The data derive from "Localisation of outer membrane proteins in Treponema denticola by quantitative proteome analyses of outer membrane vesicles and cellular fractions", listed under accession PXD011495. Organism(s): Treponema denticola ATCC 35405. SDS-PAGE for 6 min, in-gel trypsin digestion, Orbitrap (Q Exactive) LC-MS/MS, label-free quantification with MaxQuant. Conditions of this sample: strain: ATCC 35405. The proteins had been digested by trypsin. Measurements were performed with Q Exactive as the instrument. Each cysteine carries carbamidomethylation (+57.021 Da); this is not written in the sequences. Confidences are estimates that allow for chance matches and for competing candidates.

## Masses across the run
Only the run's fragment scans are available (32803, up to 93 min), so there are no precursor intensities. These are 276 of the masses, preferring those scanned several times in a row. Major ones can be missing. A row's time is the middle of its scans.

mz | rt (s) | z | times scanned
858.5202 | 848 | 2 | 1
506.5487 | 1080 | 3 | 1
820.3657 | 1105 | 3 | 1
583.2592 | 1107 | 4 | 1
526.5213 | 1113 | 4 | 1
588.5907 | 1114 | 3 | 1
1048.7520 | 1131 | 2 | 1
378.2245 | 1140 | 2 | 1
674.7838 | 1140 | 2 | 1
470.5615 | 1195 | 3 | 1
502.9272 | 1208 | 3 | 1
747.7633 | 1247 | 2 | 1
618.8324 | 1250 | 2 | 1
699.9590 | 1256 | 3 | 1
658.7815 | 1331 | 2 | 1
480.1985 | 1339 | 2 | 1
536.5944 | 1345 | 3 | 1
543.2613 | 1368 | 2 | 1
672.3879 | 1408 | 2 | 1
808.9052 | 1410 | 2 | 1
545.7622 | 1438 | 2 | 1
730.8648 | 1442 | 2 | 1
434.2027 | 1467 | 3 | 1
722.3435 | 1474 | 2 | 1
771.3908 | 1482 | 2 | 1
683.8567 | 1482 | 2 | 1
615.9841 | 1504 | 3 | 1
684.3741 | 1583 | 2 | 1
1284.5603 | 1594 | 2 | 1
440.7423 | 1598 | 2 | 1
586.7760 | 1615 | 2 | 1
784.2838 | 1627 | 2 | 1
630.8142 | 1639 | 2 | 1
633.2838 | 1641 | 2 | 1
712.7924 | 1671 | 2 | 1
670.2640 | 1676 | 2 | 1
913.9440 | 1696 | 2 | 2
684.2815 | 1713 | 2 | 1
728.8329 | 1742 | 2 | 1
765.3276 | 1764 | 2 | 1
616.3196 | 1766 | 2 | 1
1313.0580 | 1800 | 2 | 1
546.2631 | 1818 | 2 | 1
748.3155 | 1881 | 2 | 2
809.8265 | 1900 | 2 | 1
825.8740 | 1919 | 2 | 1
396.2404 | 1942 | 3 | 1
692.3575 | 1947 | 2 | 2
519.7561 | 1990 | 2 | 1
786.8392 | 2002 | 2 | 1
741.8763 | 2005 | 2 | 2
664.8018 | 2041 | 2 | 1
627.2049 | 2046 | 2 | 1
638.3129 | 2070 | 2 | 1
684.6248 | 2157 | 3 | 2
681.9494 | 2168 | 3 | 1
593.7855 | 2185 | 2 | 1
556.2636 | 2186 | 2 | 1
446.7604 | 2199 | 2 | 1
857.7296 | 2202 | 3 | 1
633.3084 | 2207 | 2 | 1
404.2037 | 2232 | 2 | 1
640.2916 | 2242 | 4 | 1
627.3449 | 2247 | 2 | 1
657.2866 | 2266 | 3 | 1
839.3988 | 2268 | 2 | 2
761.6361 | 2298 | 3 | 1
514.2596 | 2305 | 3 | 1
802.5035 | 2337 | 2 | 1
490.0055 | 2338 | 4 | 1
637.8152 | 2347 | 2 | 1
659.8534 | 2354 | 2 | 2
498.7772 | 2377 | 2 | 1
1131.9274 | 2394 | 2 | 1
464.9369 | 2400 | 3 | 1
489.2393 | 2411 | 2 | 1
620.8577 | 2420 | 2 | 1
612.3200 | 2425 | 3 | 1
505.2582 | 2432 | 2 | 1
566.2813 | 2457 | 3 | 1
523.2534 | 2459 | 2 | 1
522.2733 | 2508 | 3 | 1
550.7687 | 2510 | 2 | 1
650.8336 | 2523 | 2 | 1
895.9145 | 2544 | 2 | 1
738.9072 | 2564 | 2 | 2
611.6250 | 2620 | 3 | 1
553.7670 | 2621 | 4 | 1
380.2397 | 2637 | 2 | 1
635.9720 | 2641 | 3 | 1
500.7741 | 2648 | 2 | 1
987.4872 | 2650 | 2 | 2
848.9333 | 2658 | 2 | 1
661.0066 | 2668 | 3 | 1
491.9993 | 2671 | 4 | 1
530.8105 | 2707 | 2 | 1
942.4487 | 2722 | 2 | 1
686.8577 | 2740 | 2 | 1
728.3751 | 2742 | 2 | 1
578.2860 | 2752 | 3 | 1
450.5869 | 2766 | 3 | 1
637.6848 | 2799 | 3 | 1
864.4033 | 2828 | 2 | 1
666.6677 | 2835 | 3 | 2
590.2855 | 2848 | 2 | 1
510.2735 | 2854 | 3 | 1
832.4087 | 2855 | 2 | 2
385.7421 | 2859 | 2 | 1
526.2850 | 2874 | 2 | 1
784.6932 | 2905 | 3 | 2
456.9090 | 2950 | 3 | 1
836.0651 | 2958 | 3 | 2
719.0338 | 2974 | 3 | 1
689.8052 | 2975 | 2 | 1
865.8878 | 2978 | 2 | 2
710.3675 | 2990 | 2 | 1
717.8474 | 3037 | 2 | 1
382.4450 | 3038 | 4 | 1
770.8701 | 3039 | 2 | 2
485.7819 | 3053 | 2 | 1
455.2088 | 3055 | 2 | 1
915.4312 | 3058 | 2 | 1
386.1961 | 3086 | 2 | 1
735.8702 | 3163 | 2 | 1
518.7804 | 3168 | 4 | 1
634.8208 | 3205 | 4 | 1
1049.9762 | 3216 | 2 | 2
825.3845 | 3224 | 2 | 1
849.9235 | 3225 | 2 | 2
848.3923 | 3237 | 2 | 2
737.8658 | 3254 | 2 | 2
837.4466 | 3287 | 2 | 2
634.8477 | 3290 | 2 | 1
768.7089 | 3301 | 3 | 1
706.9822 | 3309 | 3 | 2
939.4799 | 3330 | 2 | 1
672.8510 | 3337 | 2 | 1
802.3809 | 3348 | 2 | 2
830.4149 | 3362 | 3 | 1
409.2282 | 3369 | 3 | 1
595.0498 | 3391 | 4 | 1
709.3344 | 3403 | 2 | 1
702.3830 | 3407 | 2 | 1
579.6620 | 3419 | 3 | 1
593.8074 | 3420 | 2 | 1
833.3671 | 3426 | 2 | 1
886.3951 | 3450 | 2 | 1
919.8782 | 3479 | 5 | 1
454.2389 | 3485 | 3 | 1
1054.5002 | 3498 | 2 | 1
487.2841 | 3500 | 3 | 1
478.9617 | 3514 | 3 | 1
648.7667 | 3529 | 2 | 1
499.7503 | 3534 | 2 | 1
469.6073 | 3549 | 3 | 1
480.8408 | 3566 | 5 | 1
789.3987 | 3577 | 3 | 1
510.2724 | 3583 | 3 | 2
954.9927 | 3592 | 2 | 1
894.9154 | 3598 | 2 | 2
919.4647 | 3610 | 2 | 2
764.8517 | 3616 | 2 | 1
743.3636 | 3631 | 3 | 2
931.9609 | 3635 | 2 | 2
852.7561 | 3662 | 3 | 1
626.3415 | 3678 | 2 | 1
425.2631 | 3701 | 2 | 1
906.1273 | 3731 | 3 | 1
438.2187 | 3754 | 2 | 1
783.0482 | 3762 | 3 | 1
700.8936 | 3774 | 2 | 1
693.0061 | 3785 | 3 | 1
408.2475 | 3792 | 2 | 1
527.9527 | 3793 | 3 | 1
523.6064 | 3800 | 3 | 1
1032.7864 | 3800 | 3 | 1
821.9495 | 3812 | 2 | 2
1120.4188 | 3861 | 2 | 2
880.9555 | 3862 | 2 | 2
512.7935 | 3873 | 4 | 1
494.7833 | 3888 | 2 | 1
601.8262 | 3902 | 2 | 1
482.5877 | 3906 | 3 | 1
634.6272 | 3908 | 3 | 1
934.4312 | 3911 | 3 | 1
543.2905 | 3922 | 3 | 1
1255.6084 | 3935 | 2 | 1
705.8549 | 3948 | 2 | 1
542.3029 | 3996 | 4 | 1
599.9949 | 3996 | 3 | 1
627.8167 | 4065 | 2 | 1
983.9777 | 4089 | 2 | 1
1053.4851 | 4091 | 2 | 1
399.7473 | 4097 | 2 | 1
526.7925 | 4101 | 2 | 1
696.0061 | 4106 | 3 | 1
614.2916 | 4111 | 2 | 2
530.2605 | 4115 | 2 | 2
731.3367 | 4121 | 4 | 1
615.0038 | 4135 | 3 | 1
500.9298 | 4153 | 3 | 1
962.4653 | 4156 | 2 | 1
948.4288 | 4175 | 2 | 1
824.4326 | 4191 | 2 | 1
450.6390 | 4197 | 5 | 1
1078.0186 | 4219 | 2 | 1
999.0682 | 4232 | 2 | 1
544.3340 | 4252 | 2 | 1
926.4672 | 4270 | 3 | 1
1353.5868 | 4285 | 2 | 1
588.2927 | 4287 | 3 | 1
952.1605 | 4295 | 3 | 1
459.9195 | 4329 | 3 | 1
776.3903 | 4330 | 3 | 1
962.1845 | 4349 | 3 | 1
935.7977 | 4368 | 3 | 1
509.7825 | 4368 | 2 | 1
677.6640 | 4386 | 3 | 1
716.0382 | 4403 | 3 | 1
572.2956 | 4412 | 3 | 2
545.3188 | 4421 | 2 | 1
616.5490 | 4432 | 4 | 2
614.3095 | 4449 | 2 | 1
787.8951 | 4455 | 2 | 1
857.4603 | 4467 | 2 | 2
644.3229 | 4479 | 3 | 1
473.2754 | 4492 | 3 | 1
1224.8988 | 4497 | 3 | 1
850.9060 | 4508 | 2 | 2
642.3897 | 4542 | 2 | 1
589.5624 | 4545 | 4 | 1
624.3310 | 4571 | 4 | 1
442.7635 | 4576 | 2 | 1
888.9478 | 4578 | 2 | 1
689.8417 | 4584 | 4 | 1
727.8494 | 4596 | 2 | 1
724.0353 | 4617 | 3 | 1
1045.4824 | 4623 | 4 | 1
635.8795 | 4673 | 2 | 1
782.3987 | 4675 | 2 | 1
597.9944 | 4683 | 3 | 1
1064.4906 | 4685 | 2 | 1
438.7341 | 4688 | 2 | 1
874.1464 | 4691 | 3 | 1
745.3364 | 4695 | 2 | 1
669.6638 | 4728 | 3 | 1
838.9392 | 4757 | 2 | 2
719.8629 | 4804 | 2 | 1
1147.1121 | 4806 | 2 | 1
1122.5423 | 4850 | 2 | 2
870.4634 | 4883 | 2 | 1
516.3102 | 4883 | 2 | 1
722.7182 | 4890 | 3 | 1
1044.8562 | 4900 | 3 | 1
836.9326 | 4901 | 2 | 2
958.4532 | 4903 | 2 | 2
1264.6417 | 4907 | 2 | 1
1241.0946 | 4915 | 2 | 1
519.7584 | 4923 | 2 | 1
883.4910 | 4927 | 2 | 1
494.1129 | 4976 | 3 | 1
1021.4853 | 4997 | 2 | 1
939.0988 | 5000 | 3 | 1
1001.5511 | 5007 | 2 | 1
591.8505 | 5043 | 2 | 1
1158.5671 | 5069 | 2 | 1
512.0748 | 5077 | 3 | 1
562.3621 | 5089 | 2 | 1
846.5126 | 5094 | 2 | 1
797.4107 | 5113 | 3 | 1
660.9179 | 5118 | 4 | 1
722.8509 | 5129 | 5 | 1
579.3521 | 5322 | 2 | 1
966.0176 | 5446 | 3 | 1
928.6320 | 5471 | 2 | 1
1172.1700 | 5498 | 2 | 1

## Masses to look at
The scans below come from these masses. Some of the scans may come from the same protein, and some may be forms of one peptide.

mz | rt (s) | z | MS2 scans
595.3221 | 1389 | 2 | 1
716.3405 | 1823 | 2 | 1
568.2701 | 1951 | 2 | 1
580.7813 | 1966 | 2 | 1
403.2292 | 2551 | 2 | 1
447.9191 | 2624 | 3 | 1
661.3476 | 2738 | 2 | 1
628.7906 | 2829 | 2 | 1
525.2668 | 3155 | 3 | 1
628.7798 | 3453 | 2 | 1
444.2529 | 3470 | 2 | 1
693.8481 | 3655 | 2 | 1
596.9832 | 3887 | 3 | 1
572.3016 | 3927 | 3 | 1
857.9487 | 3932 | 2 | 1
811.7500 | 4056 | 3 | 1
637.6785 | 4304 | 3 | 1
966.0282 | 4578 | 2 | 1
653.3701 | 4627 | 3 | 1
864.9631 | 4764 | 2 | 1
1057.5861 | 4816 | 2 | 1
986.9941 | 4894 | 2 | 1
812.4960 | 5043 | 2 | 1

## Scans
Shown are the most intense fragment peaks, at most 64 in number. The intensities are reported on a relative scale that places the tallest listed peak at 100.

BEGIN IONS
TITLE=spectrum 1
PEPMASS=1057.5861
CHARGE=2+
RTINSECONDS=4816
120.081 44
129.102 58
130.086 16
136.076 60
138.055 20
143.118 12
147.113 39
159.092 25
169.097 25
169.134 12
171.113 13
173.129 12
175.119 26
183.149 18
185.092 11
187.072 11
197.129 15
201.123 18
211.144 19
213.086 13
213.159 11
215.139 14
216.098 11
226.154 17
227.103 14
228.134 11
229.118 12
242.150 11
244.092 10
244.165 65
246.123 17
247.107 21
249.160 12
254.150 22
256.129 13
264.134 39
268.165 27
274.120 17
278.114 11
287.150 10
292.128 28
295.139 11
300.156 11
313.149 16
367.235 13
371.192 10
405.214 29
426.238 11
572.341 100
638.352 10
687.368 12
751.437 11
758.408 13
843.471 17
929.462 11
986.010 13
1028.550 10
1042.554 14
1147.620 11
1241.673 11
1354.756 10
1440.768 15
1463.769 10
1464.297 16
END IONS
Ion assignments:
147.113	y1
572.341	y5
687.368	y6
758.408	y7
1241.673	y11
1354.756	y12
292.128	b2
405.214	b3
129.102	y1-H2O
130.086	y1-NH3
274.120	b2-H2O
264.134	a2
256.129	int SPA
268.165	int PAV
295.139	int PSQ-H2O
300.156	int IAD
313.149	int PSQ
371.192	int IEQ
426.238	int PSQL
638.352	int PAVIEQ
136.076	imm(Y)
Assignment: QYLSPAVIEQLIADPSQLK as its M+1 isotope
Match confidence: likely, 80%
Source protein: Adenylate/guanylate cyclase catalytic domain protein (TDE_0411, Q73QN2), if the peptide is right

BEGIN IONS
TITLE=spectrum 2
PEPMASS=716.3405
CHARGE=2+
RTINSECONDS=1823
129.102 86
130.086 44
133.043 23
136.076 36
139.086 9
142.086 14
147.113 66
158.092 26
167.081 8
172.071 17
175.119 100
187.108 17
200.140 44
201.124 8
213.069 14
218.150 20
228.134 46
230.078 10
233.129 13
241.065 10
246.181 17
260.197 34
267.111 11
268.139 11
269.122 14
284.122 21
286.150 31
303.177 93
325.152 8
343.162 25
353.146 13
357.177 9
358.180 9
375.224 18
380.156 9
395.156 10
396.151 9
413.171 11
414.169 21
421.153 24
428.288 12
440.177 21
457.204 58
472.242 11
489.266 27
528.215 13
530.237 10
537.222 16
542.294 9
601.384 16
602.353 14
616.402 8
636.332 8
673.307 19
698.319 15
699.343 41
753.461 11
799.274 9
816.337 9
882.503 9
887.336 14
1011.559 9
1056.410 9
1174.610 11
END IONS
Ion assignments: no ion series assigned
Assignment: no reliable match

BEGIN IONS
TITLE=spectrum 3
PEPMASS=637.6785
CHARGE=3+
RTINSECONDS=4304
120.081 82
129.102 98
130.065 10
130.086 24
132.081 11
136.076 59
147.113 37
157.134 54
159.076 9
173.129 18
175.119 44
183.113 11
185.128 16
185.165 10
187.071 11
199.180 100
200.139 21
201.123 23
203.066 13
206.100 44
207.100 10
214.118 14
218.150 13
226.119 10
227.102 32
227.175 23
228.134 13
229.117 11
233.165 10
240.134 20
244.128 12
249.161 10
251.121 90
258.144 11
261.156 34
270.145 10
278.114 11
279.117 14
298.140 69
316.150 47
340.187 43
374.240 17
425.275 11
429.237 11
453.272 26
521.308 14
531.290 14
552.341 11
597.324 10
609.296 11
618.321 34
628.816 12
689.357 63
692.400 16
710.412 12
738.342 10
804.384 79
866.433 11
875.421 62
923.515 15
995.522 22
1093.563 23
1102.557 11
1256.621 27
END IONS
Ion assignments:
147.113	y1
218.150	y2
609.296	y5
738.342	y6
866.433	y7
1093.563	y10
1256.621	y11
628.816	y11²⁺
227.175	b2
429.237	b4
129.102	y1-H2O
130.086	y1-NH3
200.139	y2-H2O
201.123	y2-NH3
199.180	a2
228.134	int GGL
278.114	int YGG
298.140	int LDS-H2O
316.150	int LDS
136.076	imm(Y)
Assignment: LLDSLIYGGLKENNYAK
Match confidence: near certain, 99%
Source protein: TPM domain-containing protein (TDE_2483, Q73JS7)

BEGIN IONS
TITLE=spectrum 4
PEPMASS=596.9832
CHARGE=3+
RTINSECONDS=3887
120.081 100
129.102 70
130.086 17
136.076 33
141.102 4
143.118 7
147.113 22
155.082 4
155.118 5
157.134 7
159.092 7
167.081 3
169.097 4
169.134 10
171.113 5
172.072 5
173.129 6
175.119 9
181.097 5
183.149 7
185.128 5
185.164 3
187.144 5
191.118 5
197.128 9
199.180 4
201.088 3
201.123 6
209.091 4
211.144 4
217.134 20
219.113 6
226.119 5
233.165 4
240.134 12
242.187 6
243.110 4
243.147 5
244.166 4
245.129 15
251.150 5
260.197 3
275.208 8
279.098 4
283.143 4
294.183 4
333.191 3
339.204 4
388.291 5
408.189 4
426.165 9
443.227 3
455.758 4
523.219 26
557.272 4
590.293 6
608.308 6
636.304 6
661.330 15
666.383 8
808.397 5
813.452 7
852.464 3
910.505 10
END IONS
Ion assignments:
147.113	y1
275.208	y2
388.291	y3
666.383	y5
813.452	y6
910.505	y7
455.758	y7²⁺
243.147	b2
443.227	b4
590.293	b5
661.330	b6
808.397	b7
129.102	y1-H2O
130.086	y1-NH3
226.119	b2-NH3
141.102	int AP-CO
169.097	int AP
191.118	int AF-CO
201.088	int EA
217.134	int PF-CO
219.113	int AF
242.187	int IK
245.129	int PF
279.098	int YD
408.189	int PFY
426.165	int FYD
523.219	int PFYD
636.304	int PFYDI
120.081	imm(F)
136.076	imm(Y)
Assignment: NKEAFAFAPFYDIKK
Match confidence: near certain, 99%
Source protein: TPM domain-containing protein (TDE_2483, Q73JS7)

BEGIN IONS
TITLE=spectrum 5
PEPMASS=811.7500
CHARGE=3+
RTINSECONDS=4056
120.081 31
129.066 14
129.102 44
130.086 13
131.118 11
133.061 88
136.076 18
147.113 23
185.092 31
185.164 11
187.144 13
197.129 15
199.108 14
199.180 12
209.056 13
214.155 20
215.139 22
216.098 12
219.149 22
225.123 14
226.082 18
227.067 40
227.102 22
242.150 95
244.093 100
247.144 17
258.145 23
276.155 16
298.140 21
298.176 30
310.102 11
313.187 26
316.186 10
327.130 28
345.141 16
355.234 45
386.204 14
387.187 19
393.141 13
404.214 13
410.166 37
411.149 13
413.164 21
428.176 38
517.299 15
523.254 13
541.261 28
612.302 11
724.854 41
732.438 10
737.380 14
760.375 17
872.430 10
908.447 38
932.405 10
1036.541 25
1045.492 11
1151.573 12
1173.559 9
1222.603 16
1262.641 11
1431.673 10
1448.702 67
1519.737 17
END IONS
Ion assignments:
147.113	y1
276.155	y2
404.214	y3
517.299	y4
737.380	y6
908.447	y8
1036.541	y9
1151.573	y10
1222.603	y11
1448.702	y13
724.854	y13²⁺
1519.737	y14
760.375	y14²⁺
244.093	b2
345.141	b3
129.102	y1-H2O
130.086	y1-NH3
258.145	y2-H2O
386.204	y3-H2O
387.187	y3-NH3
1431.673	y13-NH3
872.430	y16-NH3²⁺
226.082	b2-H2O
227.067	b2-NH3
327.130	b3-H2O
428.176	b4-H2O
541.261	b5-H2O
216.098	a2
187.144	int TL-CO
197.129	int TL-H2O
199.108	int PE-CO
214.155	int IQ-CO
215.139	int TL
227.102	int PE
242.150	int IQ
298.140	int APE
298.176	int TTL-H2O
313.187	int QLA
316.186	int TTL
355.234	int LIQ
413.164	int PEAD
136.076	imm(Y)
Assignment: DQTTLIQLAPEADKGNGYLQEK as its M+1 isotope
Match confidence: near certain, 99%
Source protein: Uncharacterized protein TP-0789 domain-containing protein (TDE_1849, Q73LL3)

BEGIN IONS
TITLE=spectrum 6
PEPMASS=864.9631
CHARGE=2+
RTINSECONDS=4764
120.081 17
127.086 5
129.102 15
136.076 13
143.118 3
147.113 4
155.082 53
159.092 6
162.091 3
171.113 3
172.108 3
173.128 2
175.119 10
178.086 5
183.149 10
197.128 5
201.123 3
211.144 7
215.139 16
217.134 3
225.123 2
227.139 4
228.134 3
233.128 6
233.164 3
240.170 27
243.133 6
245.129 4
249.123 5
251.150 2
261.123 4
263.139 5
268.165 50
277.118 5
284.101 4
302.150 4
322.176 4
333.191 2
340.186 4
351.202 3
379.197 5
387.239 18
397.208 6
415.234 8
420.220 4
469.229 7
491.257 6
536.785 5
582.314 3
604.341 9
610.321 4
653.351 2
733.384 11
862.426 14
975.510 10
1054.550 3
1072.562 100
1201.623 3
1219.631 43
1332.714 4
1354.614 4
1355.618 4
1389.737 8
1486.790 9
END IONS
Ion assignments:
175.119	y1
333.191	y3
420.220	y4
491.257	y5
604.341	y6
733.384	y7
862.426	y8
975.510	y9
1072.562	y10
536.785	y10²⁺
1219.631	y11
610.321	y11²⁺
1332.714	y12
1389.737	y13
1486.790	y14
243.133	b2
340.186	b3
397.208	b4
1054.550	y10-H2O
1201.623	y11-H2O
225.123	b2-H2O
322.176	b3-H2O
379.197	b4-H2O
215.139	a2
127.086	int PG-CO
143.118	int GI-CO
155.082	int PG
171.113	int GI
183.149	int LP-CO
211.144	int LP
217.134	int FP-CO
245.129	int FP
268.165	int LPG
415.234	int PGIF
469.229	int PIEE
582.314	int PIEEI
653.351	int PIEEIA
120.081	imm(F)
Assignment: ELPGIFPIEEIASSAR
Match confidence: near certain, 99%
Source protein: Adenylate/guanylate cyclase catalytic domain protein (TDE_0411, Q73QN2)

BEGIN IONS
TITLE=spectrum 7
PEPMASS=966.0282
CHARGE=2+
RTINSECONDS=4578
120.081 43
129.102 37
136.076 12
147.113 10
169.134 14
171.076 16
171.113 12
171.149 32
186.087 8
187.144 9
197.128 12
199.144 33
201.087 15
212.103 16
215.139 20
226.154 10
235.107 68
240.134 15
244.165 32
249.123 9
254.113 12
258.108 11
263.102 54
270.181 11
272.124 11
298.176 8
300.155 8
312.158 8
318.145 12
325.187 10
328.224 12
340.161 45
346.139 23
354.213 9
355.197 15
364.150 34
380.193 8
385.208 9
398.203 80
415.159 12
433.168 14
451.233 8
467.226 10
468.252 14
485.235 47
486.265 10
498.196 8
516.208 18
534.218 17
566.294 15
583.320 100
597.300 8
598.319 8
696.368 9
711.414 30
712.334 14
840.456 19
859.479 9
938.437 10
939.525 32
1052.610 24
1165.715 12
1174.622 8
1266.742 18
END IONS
Ion assignments:
147.113	y1
244.165	y2
486.265	y4
583.320	y5
711.414	y6
840.456	y7
939.525	y8
1052.610	y9
1266.742	y11
263.102	b2
364.150	b3
129.102	y1-H2O
226.154	y2-H2O
354.213	y3-H2O
355.197	y3-NH3
468.252	y4-H2O
566.294	y5-NH3
346.139	b3-H2O
433.168	b4-H2O
534.218	b5-H2O
235.107	a2
187.144	int TL-CO
197.128	int TL-H2O
212.103	int PN
215.139	int TL
249.123	int FT
328.224	int LTL
340.161	int PNQ
120.081	imm(F)
Assignment: DFTSTLTLIVEKPNQPK
Match confidence: near certain, 99%
Source protein: Uncharacterized protein TP-0789 domain-containing protein (TDE_1849, Q73LL3)

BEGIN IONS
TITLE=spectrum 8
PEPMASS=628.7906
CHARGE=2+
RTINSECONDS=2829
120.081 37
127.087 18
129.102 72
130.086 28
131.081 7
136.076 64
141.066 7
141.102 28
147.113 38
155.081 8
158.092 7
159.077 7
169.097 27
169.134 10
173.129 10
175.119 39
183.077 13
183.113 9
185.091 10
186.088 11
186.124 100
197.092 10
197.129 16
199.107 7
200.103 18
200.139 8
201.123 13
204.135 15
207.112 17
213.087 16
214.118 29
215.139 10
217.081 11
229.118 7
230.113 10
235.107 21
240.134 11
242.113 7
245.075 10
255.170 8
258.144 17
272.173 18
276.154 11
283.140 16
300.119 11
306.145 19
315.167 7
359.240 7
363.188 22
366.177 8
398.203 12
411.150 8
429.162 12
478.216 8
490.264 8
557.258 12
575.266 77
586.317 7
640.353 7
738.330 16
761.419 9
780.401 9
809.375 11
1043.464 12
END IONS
Ion assignments:
147.113	y1
276.154	y2
363.188	y3
478.216	y4
575.266	y5
738.330	y6
809.375	y7
1043.464	y9
214.118	b2
129.102	y1-H2O
130.086	y1-NH3
258.144	y2-H2O
557.258	y5-H2O
197.092	b2-NH3
283.140	b3-H2O
186.124	a2
185.091	int PD-CO
207.112	int SF-CO
213.087	int PD
217.081	int SE
235.107	int SF
300.119	int PDS
306.145	int SFA
429.162	int PDSE
120.081	imm(F)
136.076	imm(Y)
Assignment: NVSFAYPDSEK
Match confidence: near certain, 99%
Source protein: ABC transporter, ATP-binding protein, HlyB family (TDE_1062, Q73NU0)

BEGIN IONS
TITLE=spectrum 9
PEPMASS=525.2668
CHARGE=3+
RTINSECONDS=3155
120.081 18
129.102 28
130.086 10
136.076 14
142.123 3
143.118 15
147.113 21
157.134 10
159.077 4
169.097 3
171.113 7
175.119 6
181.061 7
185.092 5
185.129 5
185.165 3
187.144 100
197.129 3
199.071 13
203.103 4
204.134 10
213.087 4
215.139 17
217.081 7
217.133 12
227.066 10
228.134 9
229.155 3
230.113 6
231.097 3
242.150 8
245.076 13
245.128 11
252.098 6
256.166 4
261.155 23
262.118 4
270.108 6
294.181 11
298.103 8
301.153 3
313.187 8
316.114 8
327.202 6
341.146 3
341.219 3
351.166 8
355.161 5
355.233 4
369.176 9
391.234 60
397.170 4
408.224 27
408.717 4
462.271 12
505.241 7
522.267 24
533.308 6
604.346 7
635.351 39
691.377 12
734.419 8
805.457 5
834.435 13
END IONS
Ion assignments: no ion series assigned
Assignment: no peptide assigned

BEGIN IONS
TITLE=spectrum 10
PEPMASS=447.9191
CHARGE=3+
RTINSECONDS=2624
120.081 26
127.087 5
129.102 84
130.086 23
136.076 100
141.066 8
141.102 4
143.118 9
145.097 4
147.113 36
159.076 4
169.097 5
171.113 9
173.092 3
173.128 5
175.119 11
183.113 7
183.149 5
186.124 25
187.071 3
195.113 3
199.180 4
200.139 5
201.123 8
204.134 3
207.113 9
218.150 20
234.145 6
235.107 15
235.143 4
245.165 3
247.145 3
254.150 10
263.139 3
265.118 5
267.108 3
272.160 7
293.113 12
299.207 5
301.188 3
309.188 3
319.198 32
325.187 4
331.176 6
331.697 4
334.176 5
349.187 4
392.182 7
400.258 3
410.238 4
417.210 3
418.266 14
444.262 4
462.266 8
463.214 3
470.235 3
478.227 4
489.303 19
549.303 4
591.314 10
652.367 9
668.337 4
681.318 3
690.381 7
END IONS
Ion assignments:
147.113	y1
218.150	y2
319.198	y3
418.266	y4
489.303	y5
652.367	y6
171.113	b2
299.207	b3
591.314	b5
690.381	b6
129.102	y1-H2O
130.086	y1-NH3
200.139	y2-H2O
201.123	y2-NH3
301.188	y3-H2O
400.258	y4-H2O
141.102	b3-H2O²⁺
444.262	b4-H2O
143.118	a2
145.097	int TA-CO
173.092	int TA
186.124	int GK
207.113	int YA-CO
235.107	int YA
235.143	int VY-CO
254.150	int AVT-H2O
263.139	int VY
265.118	int YE-CO
272.160	int AVT
293.113	int YE
334.176	int VYA
349.187	int GKY
392.182	int YEV
478.227	int GKYE
136.076	imm(Y)
Assignment: LGKYEVYAVTAK
Match confidence: near certain, 99%
Source protein: Uncharacterized protein TP-0789 domain-containing protein (TDE_1849, Q73LL3)

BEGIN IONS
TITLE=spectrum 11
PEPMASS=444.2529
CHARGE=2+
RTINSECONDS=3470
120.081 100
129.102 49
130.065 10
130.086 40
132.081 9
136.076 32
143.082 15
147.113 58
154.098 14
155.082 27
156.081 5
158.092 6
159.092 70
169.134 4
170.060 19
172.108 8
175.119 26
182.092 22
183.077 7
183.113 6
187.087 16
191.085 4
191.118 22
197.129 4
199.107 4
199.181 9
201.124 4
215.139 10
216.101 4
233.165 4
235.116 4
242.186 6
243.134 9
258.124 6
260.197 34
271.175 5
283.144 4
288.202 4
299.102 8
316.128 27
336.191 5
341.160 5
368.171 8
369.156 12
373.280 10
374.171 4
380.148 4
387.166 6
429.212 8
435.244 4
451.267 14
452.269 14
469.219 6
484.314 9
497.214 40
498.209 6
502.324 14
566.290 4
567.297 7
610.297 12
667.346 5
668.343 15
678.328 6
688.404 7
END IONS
Ion assignments:
147.113	y1
260.197	y2
373.280	y3
502.324	y4
688.404	y5
129.102	y1-H2O
130.086	y1-NH3
242.186	y2-H2O
484.314	y4-H2O
336.191	y5-NH3²⁺
182.092	b2-H2O
183.077	b2-NH3
368.171	b3-H2O
369.156	b3-NH3
497.214	b4-H2O
610.297	b5-H2O
172.108	a2
435.244	p-H2O²⁺
387.166	int AWE
429.212	int WEI
159.092	imm(W)
Assignment: QAWEILK
Match confidence: near certain, 99%
Source protein: Uncharacterized protein TP-0789 domain-containing protein (TDE_1849, Q73LL3)

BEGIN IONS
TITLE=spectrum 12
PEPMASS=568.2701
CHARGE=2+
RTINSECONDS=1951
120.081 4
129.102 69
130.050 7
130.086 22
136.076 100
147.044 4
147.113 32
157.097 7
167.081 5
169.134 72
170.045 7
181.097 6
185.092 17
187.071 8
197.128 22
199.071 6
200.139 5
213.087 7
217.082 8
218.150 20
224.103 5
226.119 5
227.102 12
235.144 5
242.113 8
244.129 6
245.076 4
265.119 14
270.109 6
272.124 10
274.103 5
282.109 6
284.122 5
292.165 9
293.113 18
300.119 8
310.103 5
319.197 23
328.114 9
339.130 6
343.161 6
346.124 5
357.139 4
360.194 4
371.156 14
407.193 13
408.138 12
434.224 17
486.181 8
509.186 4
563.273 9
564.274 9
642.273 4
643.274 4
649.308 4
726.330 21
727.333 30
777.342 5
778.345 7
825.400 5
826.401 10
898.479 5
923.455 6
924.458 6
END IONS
Ion assignments: no ion series assigned
Assignment: unidentified
Several fragments fit a peptide of similar m/z: YKDPSGEPVYEDTAK [z=3] - y1 147.113, y2 218.150, b2 292.165, y3 319.197, b3 407.193, y4 434.224, y6 726.330, b7 777.342, y7 825.400

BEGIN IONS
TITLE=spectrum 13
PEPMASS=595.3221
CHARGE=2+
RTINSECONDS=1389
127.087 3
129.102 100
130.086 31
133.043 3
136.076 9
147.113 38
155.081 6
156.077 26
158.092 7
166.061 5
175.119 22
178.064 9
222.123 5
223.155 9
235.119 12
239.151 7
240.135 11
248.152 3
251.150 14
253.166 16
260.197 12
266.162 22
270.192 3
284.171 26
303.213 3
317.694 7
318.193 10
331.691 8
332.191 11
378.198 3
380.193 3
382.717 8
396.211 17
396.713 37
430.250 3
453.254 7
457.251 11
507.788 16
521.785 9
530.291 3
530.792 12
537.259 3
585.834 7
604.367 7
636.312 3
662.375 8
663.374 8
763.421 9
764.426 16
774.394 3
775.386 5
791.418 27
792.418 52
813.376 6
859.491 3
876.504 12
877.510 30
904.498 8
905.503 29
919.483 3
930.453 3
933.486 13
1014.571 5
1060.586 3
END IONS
Ion assignments:
147.113	y1
260.197	y2
604.367	y6
933.486	y9
930.453	b9
129.102	y1-H2O
130.086	y1-NH3
239.151	b2-H2O
240.135	b2-NH3
813.376	b8-H2O
Assignment: KQAEESGTVLK
Match confidence: very likely, 90%
Source protein: Adenylate/guanylate cyclase catalytic domain protein (TDE_0411, Q73QN2)

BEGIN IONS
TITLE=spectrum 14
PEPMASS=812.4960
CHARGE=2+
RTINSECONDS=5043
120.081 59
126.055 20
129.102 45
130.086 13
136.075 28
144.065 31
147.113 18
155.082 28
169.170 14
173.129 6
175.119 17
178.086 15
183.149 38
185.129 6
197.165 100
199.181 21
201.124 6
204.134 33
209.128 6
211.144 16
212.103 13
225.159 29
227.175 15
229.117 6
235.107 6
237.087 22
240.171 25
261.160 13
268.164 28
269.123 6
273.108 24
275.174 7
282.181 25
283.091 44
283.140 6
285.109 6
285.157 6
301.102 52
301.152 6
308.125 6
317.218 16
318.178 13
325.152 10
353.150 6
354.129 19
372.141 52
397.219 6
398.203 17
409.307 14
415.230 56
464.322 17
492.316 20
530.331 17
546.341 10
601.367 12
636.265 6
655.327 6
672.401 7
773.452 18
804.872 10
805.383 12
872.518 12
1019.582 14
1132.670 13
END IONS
Ion assignments:
147.113	y1
204.134	y2
317.218	y3
530.331	y6
601.367	y7
672.401	y8
773.452	y9
872.518	y10
1019.582	y11
1132.670	y12
225.159	b2
282.181	b3
492.316	b5
129.102	y1-H2O
130.086	y1-NH3
197.165	a2
464.322	a5
268.164	int GPI
285.157	int AGGV
301.152	int TAAG
120.081	imm(F)
Assignment: (+26.02)-VVGPILFVTAAGGVLGK
Match confidence: very likely, 85%
Source protein: Permease, GntP family (TDE_0207, Q73R84)

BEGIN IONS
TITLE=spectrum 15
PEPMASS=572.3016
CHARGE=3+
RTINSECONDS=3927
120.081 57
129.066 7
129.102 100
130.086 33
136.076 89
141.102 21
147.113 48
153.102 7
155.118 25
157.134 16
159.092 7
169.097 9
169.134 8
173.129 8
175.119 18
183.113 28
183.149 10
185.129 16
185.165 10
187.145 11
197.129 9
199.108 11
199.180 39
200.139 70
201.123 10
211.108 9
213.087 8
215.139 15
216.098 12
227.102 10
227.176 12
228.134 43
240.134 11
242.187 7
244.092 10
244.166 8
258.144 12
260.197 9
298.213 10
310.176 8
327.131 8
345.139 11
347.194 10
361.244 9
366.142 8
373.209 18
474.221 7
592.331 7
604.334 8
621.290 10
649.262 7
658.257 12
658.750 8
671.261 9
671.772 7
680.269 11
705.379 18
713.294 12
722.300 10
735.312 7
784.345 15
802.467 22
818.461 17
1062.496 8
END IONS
Ion assignments:
147.113	y1
260.197	y2
361.244	y3
604.334	y5
705.379	y6
818.461	y7
474.221	b4
621.290	b5
784.345	b6
129.102	y1-H2O
130.086	y1-NH3
242.187	y2-H2O
327.131	int TNE-H2O
345.139	int TNE
120.081	imm(F)
136.076	imm(Y)
Assignment: KTEDFYILTNETLK
Match confidence: near certain, 98%
Source protein: Permease, GntP family (TDE_0207, Q73R84)

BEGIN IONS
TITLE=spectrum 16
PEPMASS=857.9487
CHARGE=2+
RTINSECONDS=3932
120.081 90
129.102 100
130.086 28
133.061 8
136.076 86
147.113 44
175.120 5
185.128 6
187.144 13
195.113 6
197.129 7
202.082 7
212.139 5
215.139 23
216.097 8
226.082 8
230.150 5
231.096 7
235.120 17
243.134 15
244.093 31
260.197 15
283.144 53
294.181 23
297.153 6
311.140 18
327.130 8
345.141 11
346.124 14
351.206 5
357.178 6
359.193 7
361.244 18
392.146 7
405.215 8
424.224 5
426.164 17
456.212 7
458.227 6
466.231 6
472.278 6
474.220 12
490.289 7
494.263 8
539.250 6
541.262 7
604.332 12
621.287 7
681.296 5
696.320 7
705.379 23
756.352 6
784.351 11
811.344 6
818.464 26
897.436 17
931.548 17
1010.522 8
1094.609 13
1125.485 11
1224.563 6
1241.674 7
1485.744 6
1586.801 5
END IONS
Same neutral mass as scan 15, at another charge and at about the same time. Recurring here: that scan's b5, b6, y1, y2, y3, y5, y6 and y7.
Ion assignments:
147.113	y1
260.197	y2
361.244	y3
490.289	y4
604.332	y5
705.379	y6
818.464	y7
931.548	y8
1094.609	y9
1241.674	y10
1485.744	y12
1586.801	y13
230.150	b2
359.193	b3
474.220	b4
621.287	b5
784.351	b6
897.436	b7
1010.522	b8
129.102	y1-H2O
130.086	y1-NH3
472.278	y4-H2O
212.139	b2-H2O
456.212	b4-H2O
756.352	a6
187.144	int LT-CO
197.129	int LT-H2O
215.139	int LT
216.097	int TN
226.082	int NE-H2O
231.096	int TE
244.093	int NE
283.144	int FY-CO
311.140	int FY
327.130	int TNE-H2O
345.141	int TNE
346.124	int TED
392.146	int EDF
424.224	int FYI
426.164	int DFY
458.227	int LTNE
539.250	int DFYI
120.081	imm(F)
136.076	imm(Y)
Assignment: KTEDFYILTNETLK
Match confidence: near certain, 99%
Source protein: Permease, GntP family (TDE_0207, Q73R84)

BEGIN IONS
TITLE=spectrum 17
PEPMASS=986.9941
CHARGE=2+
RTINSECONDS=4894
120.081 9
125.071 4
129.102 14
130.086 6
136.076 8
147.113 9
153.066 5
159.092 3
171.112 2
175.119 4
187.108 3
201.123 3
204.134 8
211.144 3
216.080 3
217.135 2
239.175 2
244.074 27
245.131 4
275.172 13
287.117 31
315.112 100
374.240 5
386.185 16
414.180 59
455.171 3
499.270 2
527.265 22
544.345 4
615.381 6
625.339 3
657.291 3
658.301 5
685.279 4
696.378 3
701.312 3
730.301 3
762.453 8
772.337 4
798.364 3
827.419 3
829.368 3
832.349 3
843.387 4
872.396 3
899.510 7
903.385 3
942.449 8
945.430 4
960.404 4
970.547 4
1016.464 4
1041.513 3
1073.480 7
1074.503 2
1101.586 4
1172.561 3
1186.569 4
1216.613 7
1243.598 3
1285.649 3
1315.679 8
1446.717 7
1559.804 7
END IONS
Ion assignments: no ion series assigned
Assignment: unassigned

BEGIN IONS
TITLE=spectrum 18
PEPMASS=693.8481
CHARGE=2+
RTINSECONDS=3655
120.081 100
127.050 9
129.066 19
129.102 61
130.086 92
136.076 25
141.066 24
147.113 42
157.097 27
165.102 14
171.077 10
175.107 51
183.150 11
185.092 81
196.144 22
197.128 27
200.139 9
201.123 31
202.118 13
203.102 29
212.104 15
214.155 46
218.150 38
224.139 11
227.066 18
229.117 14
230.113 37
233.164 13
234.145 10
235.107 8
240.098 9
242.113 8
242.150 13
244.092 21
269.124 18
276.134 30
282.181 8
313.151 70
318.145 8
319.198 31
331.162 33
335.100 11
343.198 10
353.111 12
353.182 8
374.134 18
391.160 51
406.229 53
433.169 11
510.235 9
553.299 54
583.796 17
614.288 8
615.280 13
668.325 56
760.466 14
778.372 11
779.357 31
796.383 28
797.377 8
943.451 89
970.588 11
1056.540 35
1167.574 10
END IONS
Ion assignments:
147.113	y1
218.150	y2
319.198	y3
406.229	y4
553.299	y5
668.325	y6
796.383	y7
943.451	y8
1056.540	y9
203.102	b2
331.162	b3
129.102	y1-H2O
130.086	y1-NH3
200.139	y2-H2O
201.123	y2-NH3
778.372	y7-H2O
779.357	y7-NH3
1167.574	y10-NH3
583.796	y10-H2O²⁺
185.092	b2-H2O
313.151	b3-H2O
175.107	a2
202.118	int TQ-CO
212.104	int TQ-H2O
214.155	int QI-CO
230.113	int TQ
235.107	int FS
242.150	int QI
244.092	int QD
276.134	int FQ
343.198	int TQI
391.160	int FQD
120.081	imm(F)
Assignment: TTQIFQDFSTAK
Match confidence: near certain, 99%
Source protein: Uncharacterized protein TP-0789 domain-containing protein (TDE_1849, Q73LL3)

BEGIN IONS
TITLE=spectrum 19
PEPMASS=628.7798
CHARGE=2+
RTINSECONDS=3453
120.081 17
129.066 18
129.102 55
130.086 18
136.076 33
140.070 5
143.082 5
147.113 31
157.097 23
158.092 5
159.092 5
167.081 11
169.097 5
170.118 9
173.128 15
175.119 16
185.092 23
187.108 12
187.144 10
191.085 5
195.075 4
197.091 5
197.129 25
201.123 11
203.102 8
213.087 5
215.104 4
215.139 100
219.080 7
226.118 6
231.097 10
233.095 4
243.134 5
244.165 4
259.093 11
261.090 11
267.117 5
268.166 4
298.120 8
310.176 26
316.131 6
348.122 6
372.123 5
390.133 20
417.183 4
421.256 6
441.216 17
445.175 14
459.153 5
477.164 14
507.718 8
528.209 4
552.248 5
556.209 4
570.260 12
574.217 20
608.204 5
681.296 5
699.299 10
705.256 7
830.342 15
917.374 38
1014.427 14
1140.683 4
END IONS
Ion assignments:
147.113	y1
310.176	y2
441.216	y3
570.260	y4
699.299	y5
830.342	y6
917.374	y7
1014.427	y8
507.718	y8²⁺
243.134	b2
129.102	y1-H2O
130.086	y1-NH3
552.248	y4-H2O
681.296	y5-H2O
215.139	a2
157.097	int PS-CO
167.081	int PS-H2O
185.092	int PS
191.085	int SM-CO
219.080	int SM
231.097	int EE-CO
233.095	int ME-CO
259.093	int EE
261.090	int ME
298.120	int PSM-H2O
316.131	int PSM
348.122	int SME
372.123	int MEE-H2O
390.133	int MEE
445.175	int PSME
477.164	int SMEE
574.217	int PSMEE
705.256	int PSMEEM
136.076	imm(Y)
Assignment: EIPSMEEMYK
Match confidence: near certain, 99%
Source protein: Uncharacterized protein TP-0789 domain-containing protein (TDE_1849, Q73LL3)

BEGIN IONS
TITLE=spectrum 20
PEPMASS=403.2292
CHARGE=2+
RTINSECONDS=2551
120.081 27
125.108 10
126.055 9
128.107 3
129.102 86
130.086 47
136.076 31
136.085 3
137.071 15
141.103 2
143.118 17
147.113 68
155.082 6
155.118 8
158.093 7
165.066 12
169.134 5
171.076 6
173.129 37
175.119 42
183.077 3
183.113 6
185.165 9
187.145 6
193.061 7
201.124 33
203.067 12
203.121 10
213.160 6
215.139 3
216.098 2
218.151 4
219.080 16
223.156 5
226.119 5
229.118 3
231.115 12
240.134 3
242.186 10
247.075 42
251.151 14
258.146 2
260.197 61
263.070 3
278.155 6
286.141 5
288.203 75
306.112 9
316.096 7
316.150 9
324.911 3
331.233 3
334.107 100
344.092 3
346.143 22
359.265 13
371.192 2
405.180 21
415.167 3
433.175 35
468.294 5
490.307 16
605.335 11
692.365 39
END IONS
Ion assignments:
147.113	y1
260.197	y2
359.265	y3
490.307	y4
605.335	y5
692.365	y6
201.124	b2
316.150	b3
129.102	y1-H2O
130.086	y1-NH3
242.186	y2-H2O
183.113	b2-H2O
173.129	a2
316.096	int SDM-H2O
334.107	int SDM
346.143	int DMV
433.175	int SDMV
Assignment: LSDMVIK
Match confidence: near certain, 99%
Source protein: Permease, GntP family (TDE_0207, Q73R84)

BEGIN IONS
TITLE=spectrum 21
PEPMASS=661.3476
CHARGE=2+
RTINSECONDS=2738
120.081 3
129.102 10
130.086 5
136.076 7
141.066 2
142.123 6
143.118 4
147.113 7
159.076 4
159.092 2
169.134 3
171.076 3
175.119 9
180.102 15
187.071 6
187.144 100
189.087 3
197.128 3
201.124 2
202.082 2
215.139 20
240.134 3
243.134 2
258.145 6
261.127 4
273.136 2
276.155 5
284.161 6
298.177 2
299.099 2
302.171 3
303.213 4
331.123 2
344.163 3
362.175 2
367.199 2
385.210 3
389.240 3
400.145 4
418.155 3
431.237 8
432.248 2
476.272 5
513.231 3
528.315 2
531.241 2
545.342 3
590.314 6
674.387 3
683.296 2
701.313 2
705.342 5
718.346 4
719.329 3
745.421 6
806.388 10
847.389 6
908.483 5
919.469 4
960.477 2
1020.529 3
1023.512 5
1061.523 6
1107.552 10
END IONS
Ion assignments:
147.113	y1
276.155	y2
389.240	y3
476.272	y4
590.314	y5
705.342	y6
806.388	y7
919.469	y8
1020.529	y9
1107.552	y10
215.139	b2
302.171	b3
129.102	y1-H2O
130.086	y1-NH3
258.145	y2-H2O
197.128	b2-H2O
284.161	b3-H2O
385.210	b4-H2O
187.144	a2
171.076	int ST-H2O
189.087	int ST
201.124	int IS
202.082	int NS
243.134	int IE
331.123	int TDN
418.155	int TDNS
Assignment: TISTLTDNSIEK
Match confidence: near certain, 99%
Source protein: TPM domain-containing protein (TDE_2483, Q73JS7)

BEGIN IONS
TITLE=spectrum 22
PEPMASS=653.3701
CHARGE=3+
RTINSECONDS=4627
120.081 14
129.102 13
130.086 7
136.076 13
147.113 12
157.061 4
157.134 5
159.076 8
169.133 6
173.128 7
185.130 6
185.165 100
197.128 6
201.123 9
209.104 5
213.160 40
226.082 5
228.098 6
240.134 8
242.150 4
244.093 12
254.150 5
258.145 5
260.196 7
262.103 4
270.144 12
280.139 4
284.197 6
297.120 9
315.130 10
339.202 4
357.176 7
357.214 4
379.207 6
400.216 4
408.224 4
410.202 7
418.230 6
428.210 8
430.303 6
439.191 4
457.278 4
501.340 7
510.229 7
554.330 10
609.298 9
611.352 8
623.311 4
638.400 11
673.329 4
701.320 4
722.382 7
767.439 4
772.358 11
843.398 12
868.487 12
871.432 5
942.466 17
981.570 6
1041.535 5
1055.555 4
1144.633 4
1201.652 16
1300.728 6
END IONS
Ion assignments:
147.113	y1
260.196	y2
430.303	y4
501.340	y5
638.400	y6
767.439	y7
868.487	y8
981.570	y9
1144.633	y10
1201.652	y11
1300.728	y12
213.160	b2
284.197	b3
129.102	y1-H2O
130.086	y1-NH3
185.165	a2
157.134	int IA-CO
159.076	int AS
173.128	int SL-CO
185.130	int IA
201.123	int SL
209.104	int HA
242.150	int AAV
244.093	int SSS-H2O
262.103	int SSS
280.139	int HAA
357.214	int SLVG
379.207	int HAAV
439.191	int TEHA
136.076	imm(Y)
Assignment: VIASSSLVGYITEHAAVLK
Match confidence: near certain, 99%
Source protein: Permease, GntP family (TDE_0207, Q73R84)

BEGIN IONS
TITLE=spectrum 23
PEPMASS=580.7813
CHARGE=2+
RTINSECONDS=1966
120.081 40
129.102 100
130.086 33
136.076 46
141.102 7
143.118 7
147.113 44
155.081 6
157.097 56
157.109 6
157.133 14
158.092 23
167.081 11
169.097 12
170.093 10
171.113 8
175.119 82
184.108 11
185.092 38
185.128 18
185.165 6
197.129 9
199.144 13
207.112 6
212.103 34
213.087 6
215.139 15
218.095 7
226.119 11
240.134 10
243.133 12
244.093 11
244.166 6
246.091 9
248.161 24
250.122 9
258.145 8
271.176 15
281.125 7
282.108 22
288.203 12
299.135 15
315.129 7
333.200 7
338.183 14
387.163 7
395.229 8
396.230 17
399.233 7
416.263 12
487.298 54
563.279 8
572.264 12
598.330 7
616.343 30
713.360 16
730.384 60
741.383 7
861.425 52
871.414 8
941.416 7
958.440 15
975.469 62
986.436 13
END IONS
Ion assignments:
175.119	y1
288.203	y2
416.263	y3
487.298	y4
616.343	y5
730.384	y6
861.425	y7
975.469	y8
185.092	b2
299.135	b3
157.109	y1-H2O
158.092	y1-NH3
271.176	y2-NH3
399.233	y3-NH3
598.330	y5-H2O
713.360	y6-NH3
958.440	y8-NH3
167.081	b2-H2O
281.125	b3-H2O
282.108	b3-NH3
157.097	a2
184.108	int PN-CO
212.103	int PN
218.095	int NM-CO
244.093	int NE
246.091	int NM
315.129	int NEA
Assignment: SPNMNEAQLR as its M+1 isotope
Match confidence: near certain, 99%
Source protein: histidine kinase (TDE_1970, Q73L95)

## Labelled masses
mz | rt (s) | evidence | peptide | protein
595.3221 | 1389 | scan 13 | KQAEESGTVLK | Adenylate/guanylate cyclase catalytic domain protein (Q73QN2)
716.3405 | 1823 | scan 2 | unlabelled | -
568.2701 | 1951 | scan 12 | unlabelled | -
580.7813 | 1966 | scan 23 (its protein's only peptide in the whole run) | SPNMNEAQLR as its M+1 isotope | histidine kinase (Q73L95) (rests on one peptide)
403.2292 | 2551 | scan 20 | LSDMVIK | Permease, GntP family (Q73R84)
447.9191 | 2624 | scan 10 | LGKYEVYAVTAK | Uncharacterized protein TP-0789 domain-containing protein (Q73LL3)
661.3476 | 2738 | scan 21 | TISTLTDNSIEK | TPM domain-containing protein (Q73JS7)
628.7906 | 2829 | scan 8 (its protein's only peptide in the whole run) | NVSFAYPDSEK | ABC transporter, ATP-binding protein, HlyB family (Q73NU0) (rests on one peptide)
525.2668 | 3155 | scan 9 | unlabelled | -
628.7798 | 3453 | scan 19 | EIPSMEEMYK | Uncharacterized protein TP-0789 domain-containing protein (Q73LL3)
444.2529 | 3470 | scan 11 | QAWEILK | Uncharacterized protein TP-0789 domain-containing protein (Q73LL3)
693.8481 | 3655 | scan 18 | TTQIFQDFSTAK | Uncharacterized protein TP-0789 domain-containing protein (Q73LL3)
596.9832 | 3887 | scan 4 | NKEAFAFAPFYDIKK | TPM domain-containing protein (Q73JS7)
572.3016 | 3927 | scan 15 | KTEDFYILTNETLK | Permease, GntP family (Q73R84)
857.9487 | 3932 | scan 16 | KTEDFYILTNETLK | Permease, GntP family (Q73R84)
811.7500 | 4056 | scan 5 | DQTTLIQLAPEADKGNGYLQEK as its M+1 isotope | Uncharacterized protein TP-0789 domain-containing protein (Q73LL3)
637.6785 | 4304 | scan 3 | LLDSLIYGGLKENNYAK | TPM domain-containing protein (Q73JS7)
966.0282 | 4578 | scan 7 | DFTSTLTLIVEKPNQPK | Uncharacterized protein TP-0789 domain-containing protein (Q73LL3)
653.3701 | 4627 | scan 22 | VIASSSLVGYITEHAAVLK | Permease, GntP family (Q73R84)
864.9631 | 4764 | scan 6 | ELPGIFPIEEIASSAR | Adenylate/guanylate cyclase catalytic domain protein (Q73QN2)
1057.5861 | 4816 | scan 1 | QYLSPAVIEQLIADPSQLK as its M+1 isotope (uncertain) | Adenylate/guanylate cyclase catalytic domain protein (Q73QN2), if the peptide is right
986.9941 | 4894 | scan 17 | unlabelled | -
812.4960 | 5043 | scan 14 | (+26.02)-VVGPILFVTAAGGVLGK | Permease, GntP family (Q73R84)

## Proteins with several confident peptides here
- Scans 3, 4 and 21: 3 peptides of TPM domain-containing protein (TDE_2483, Q73JS7). These scans cover residues 119-147 and 193-207 of its 259 residues.
- Scans 5, 7, 10, 11, 18 and 19: 6 peptides of Uncharacterized protein TP-0789 domain-containing protein (TDE_1849, Q73LL3). These scans cover residues 25-34, 48-64, 78-99, 139-145, 151-162 and 229-240 of its 255 residues.
- Scans 6 and 13: 2 peptides of Adenylate/guanylate cyclase catalytic domain protein (TDE_0411, Q73QN2). These scans cover residues 161-176 and 590-600 of its 694 residues. Scan 1 may belong here too.
- Scans 14, 15, 16, 20 and 22: 4 peptides of Permease, GntP family (TDE_0207, Q73R84). These scans cover residues 88-94 and 293-342 of its 451 residues.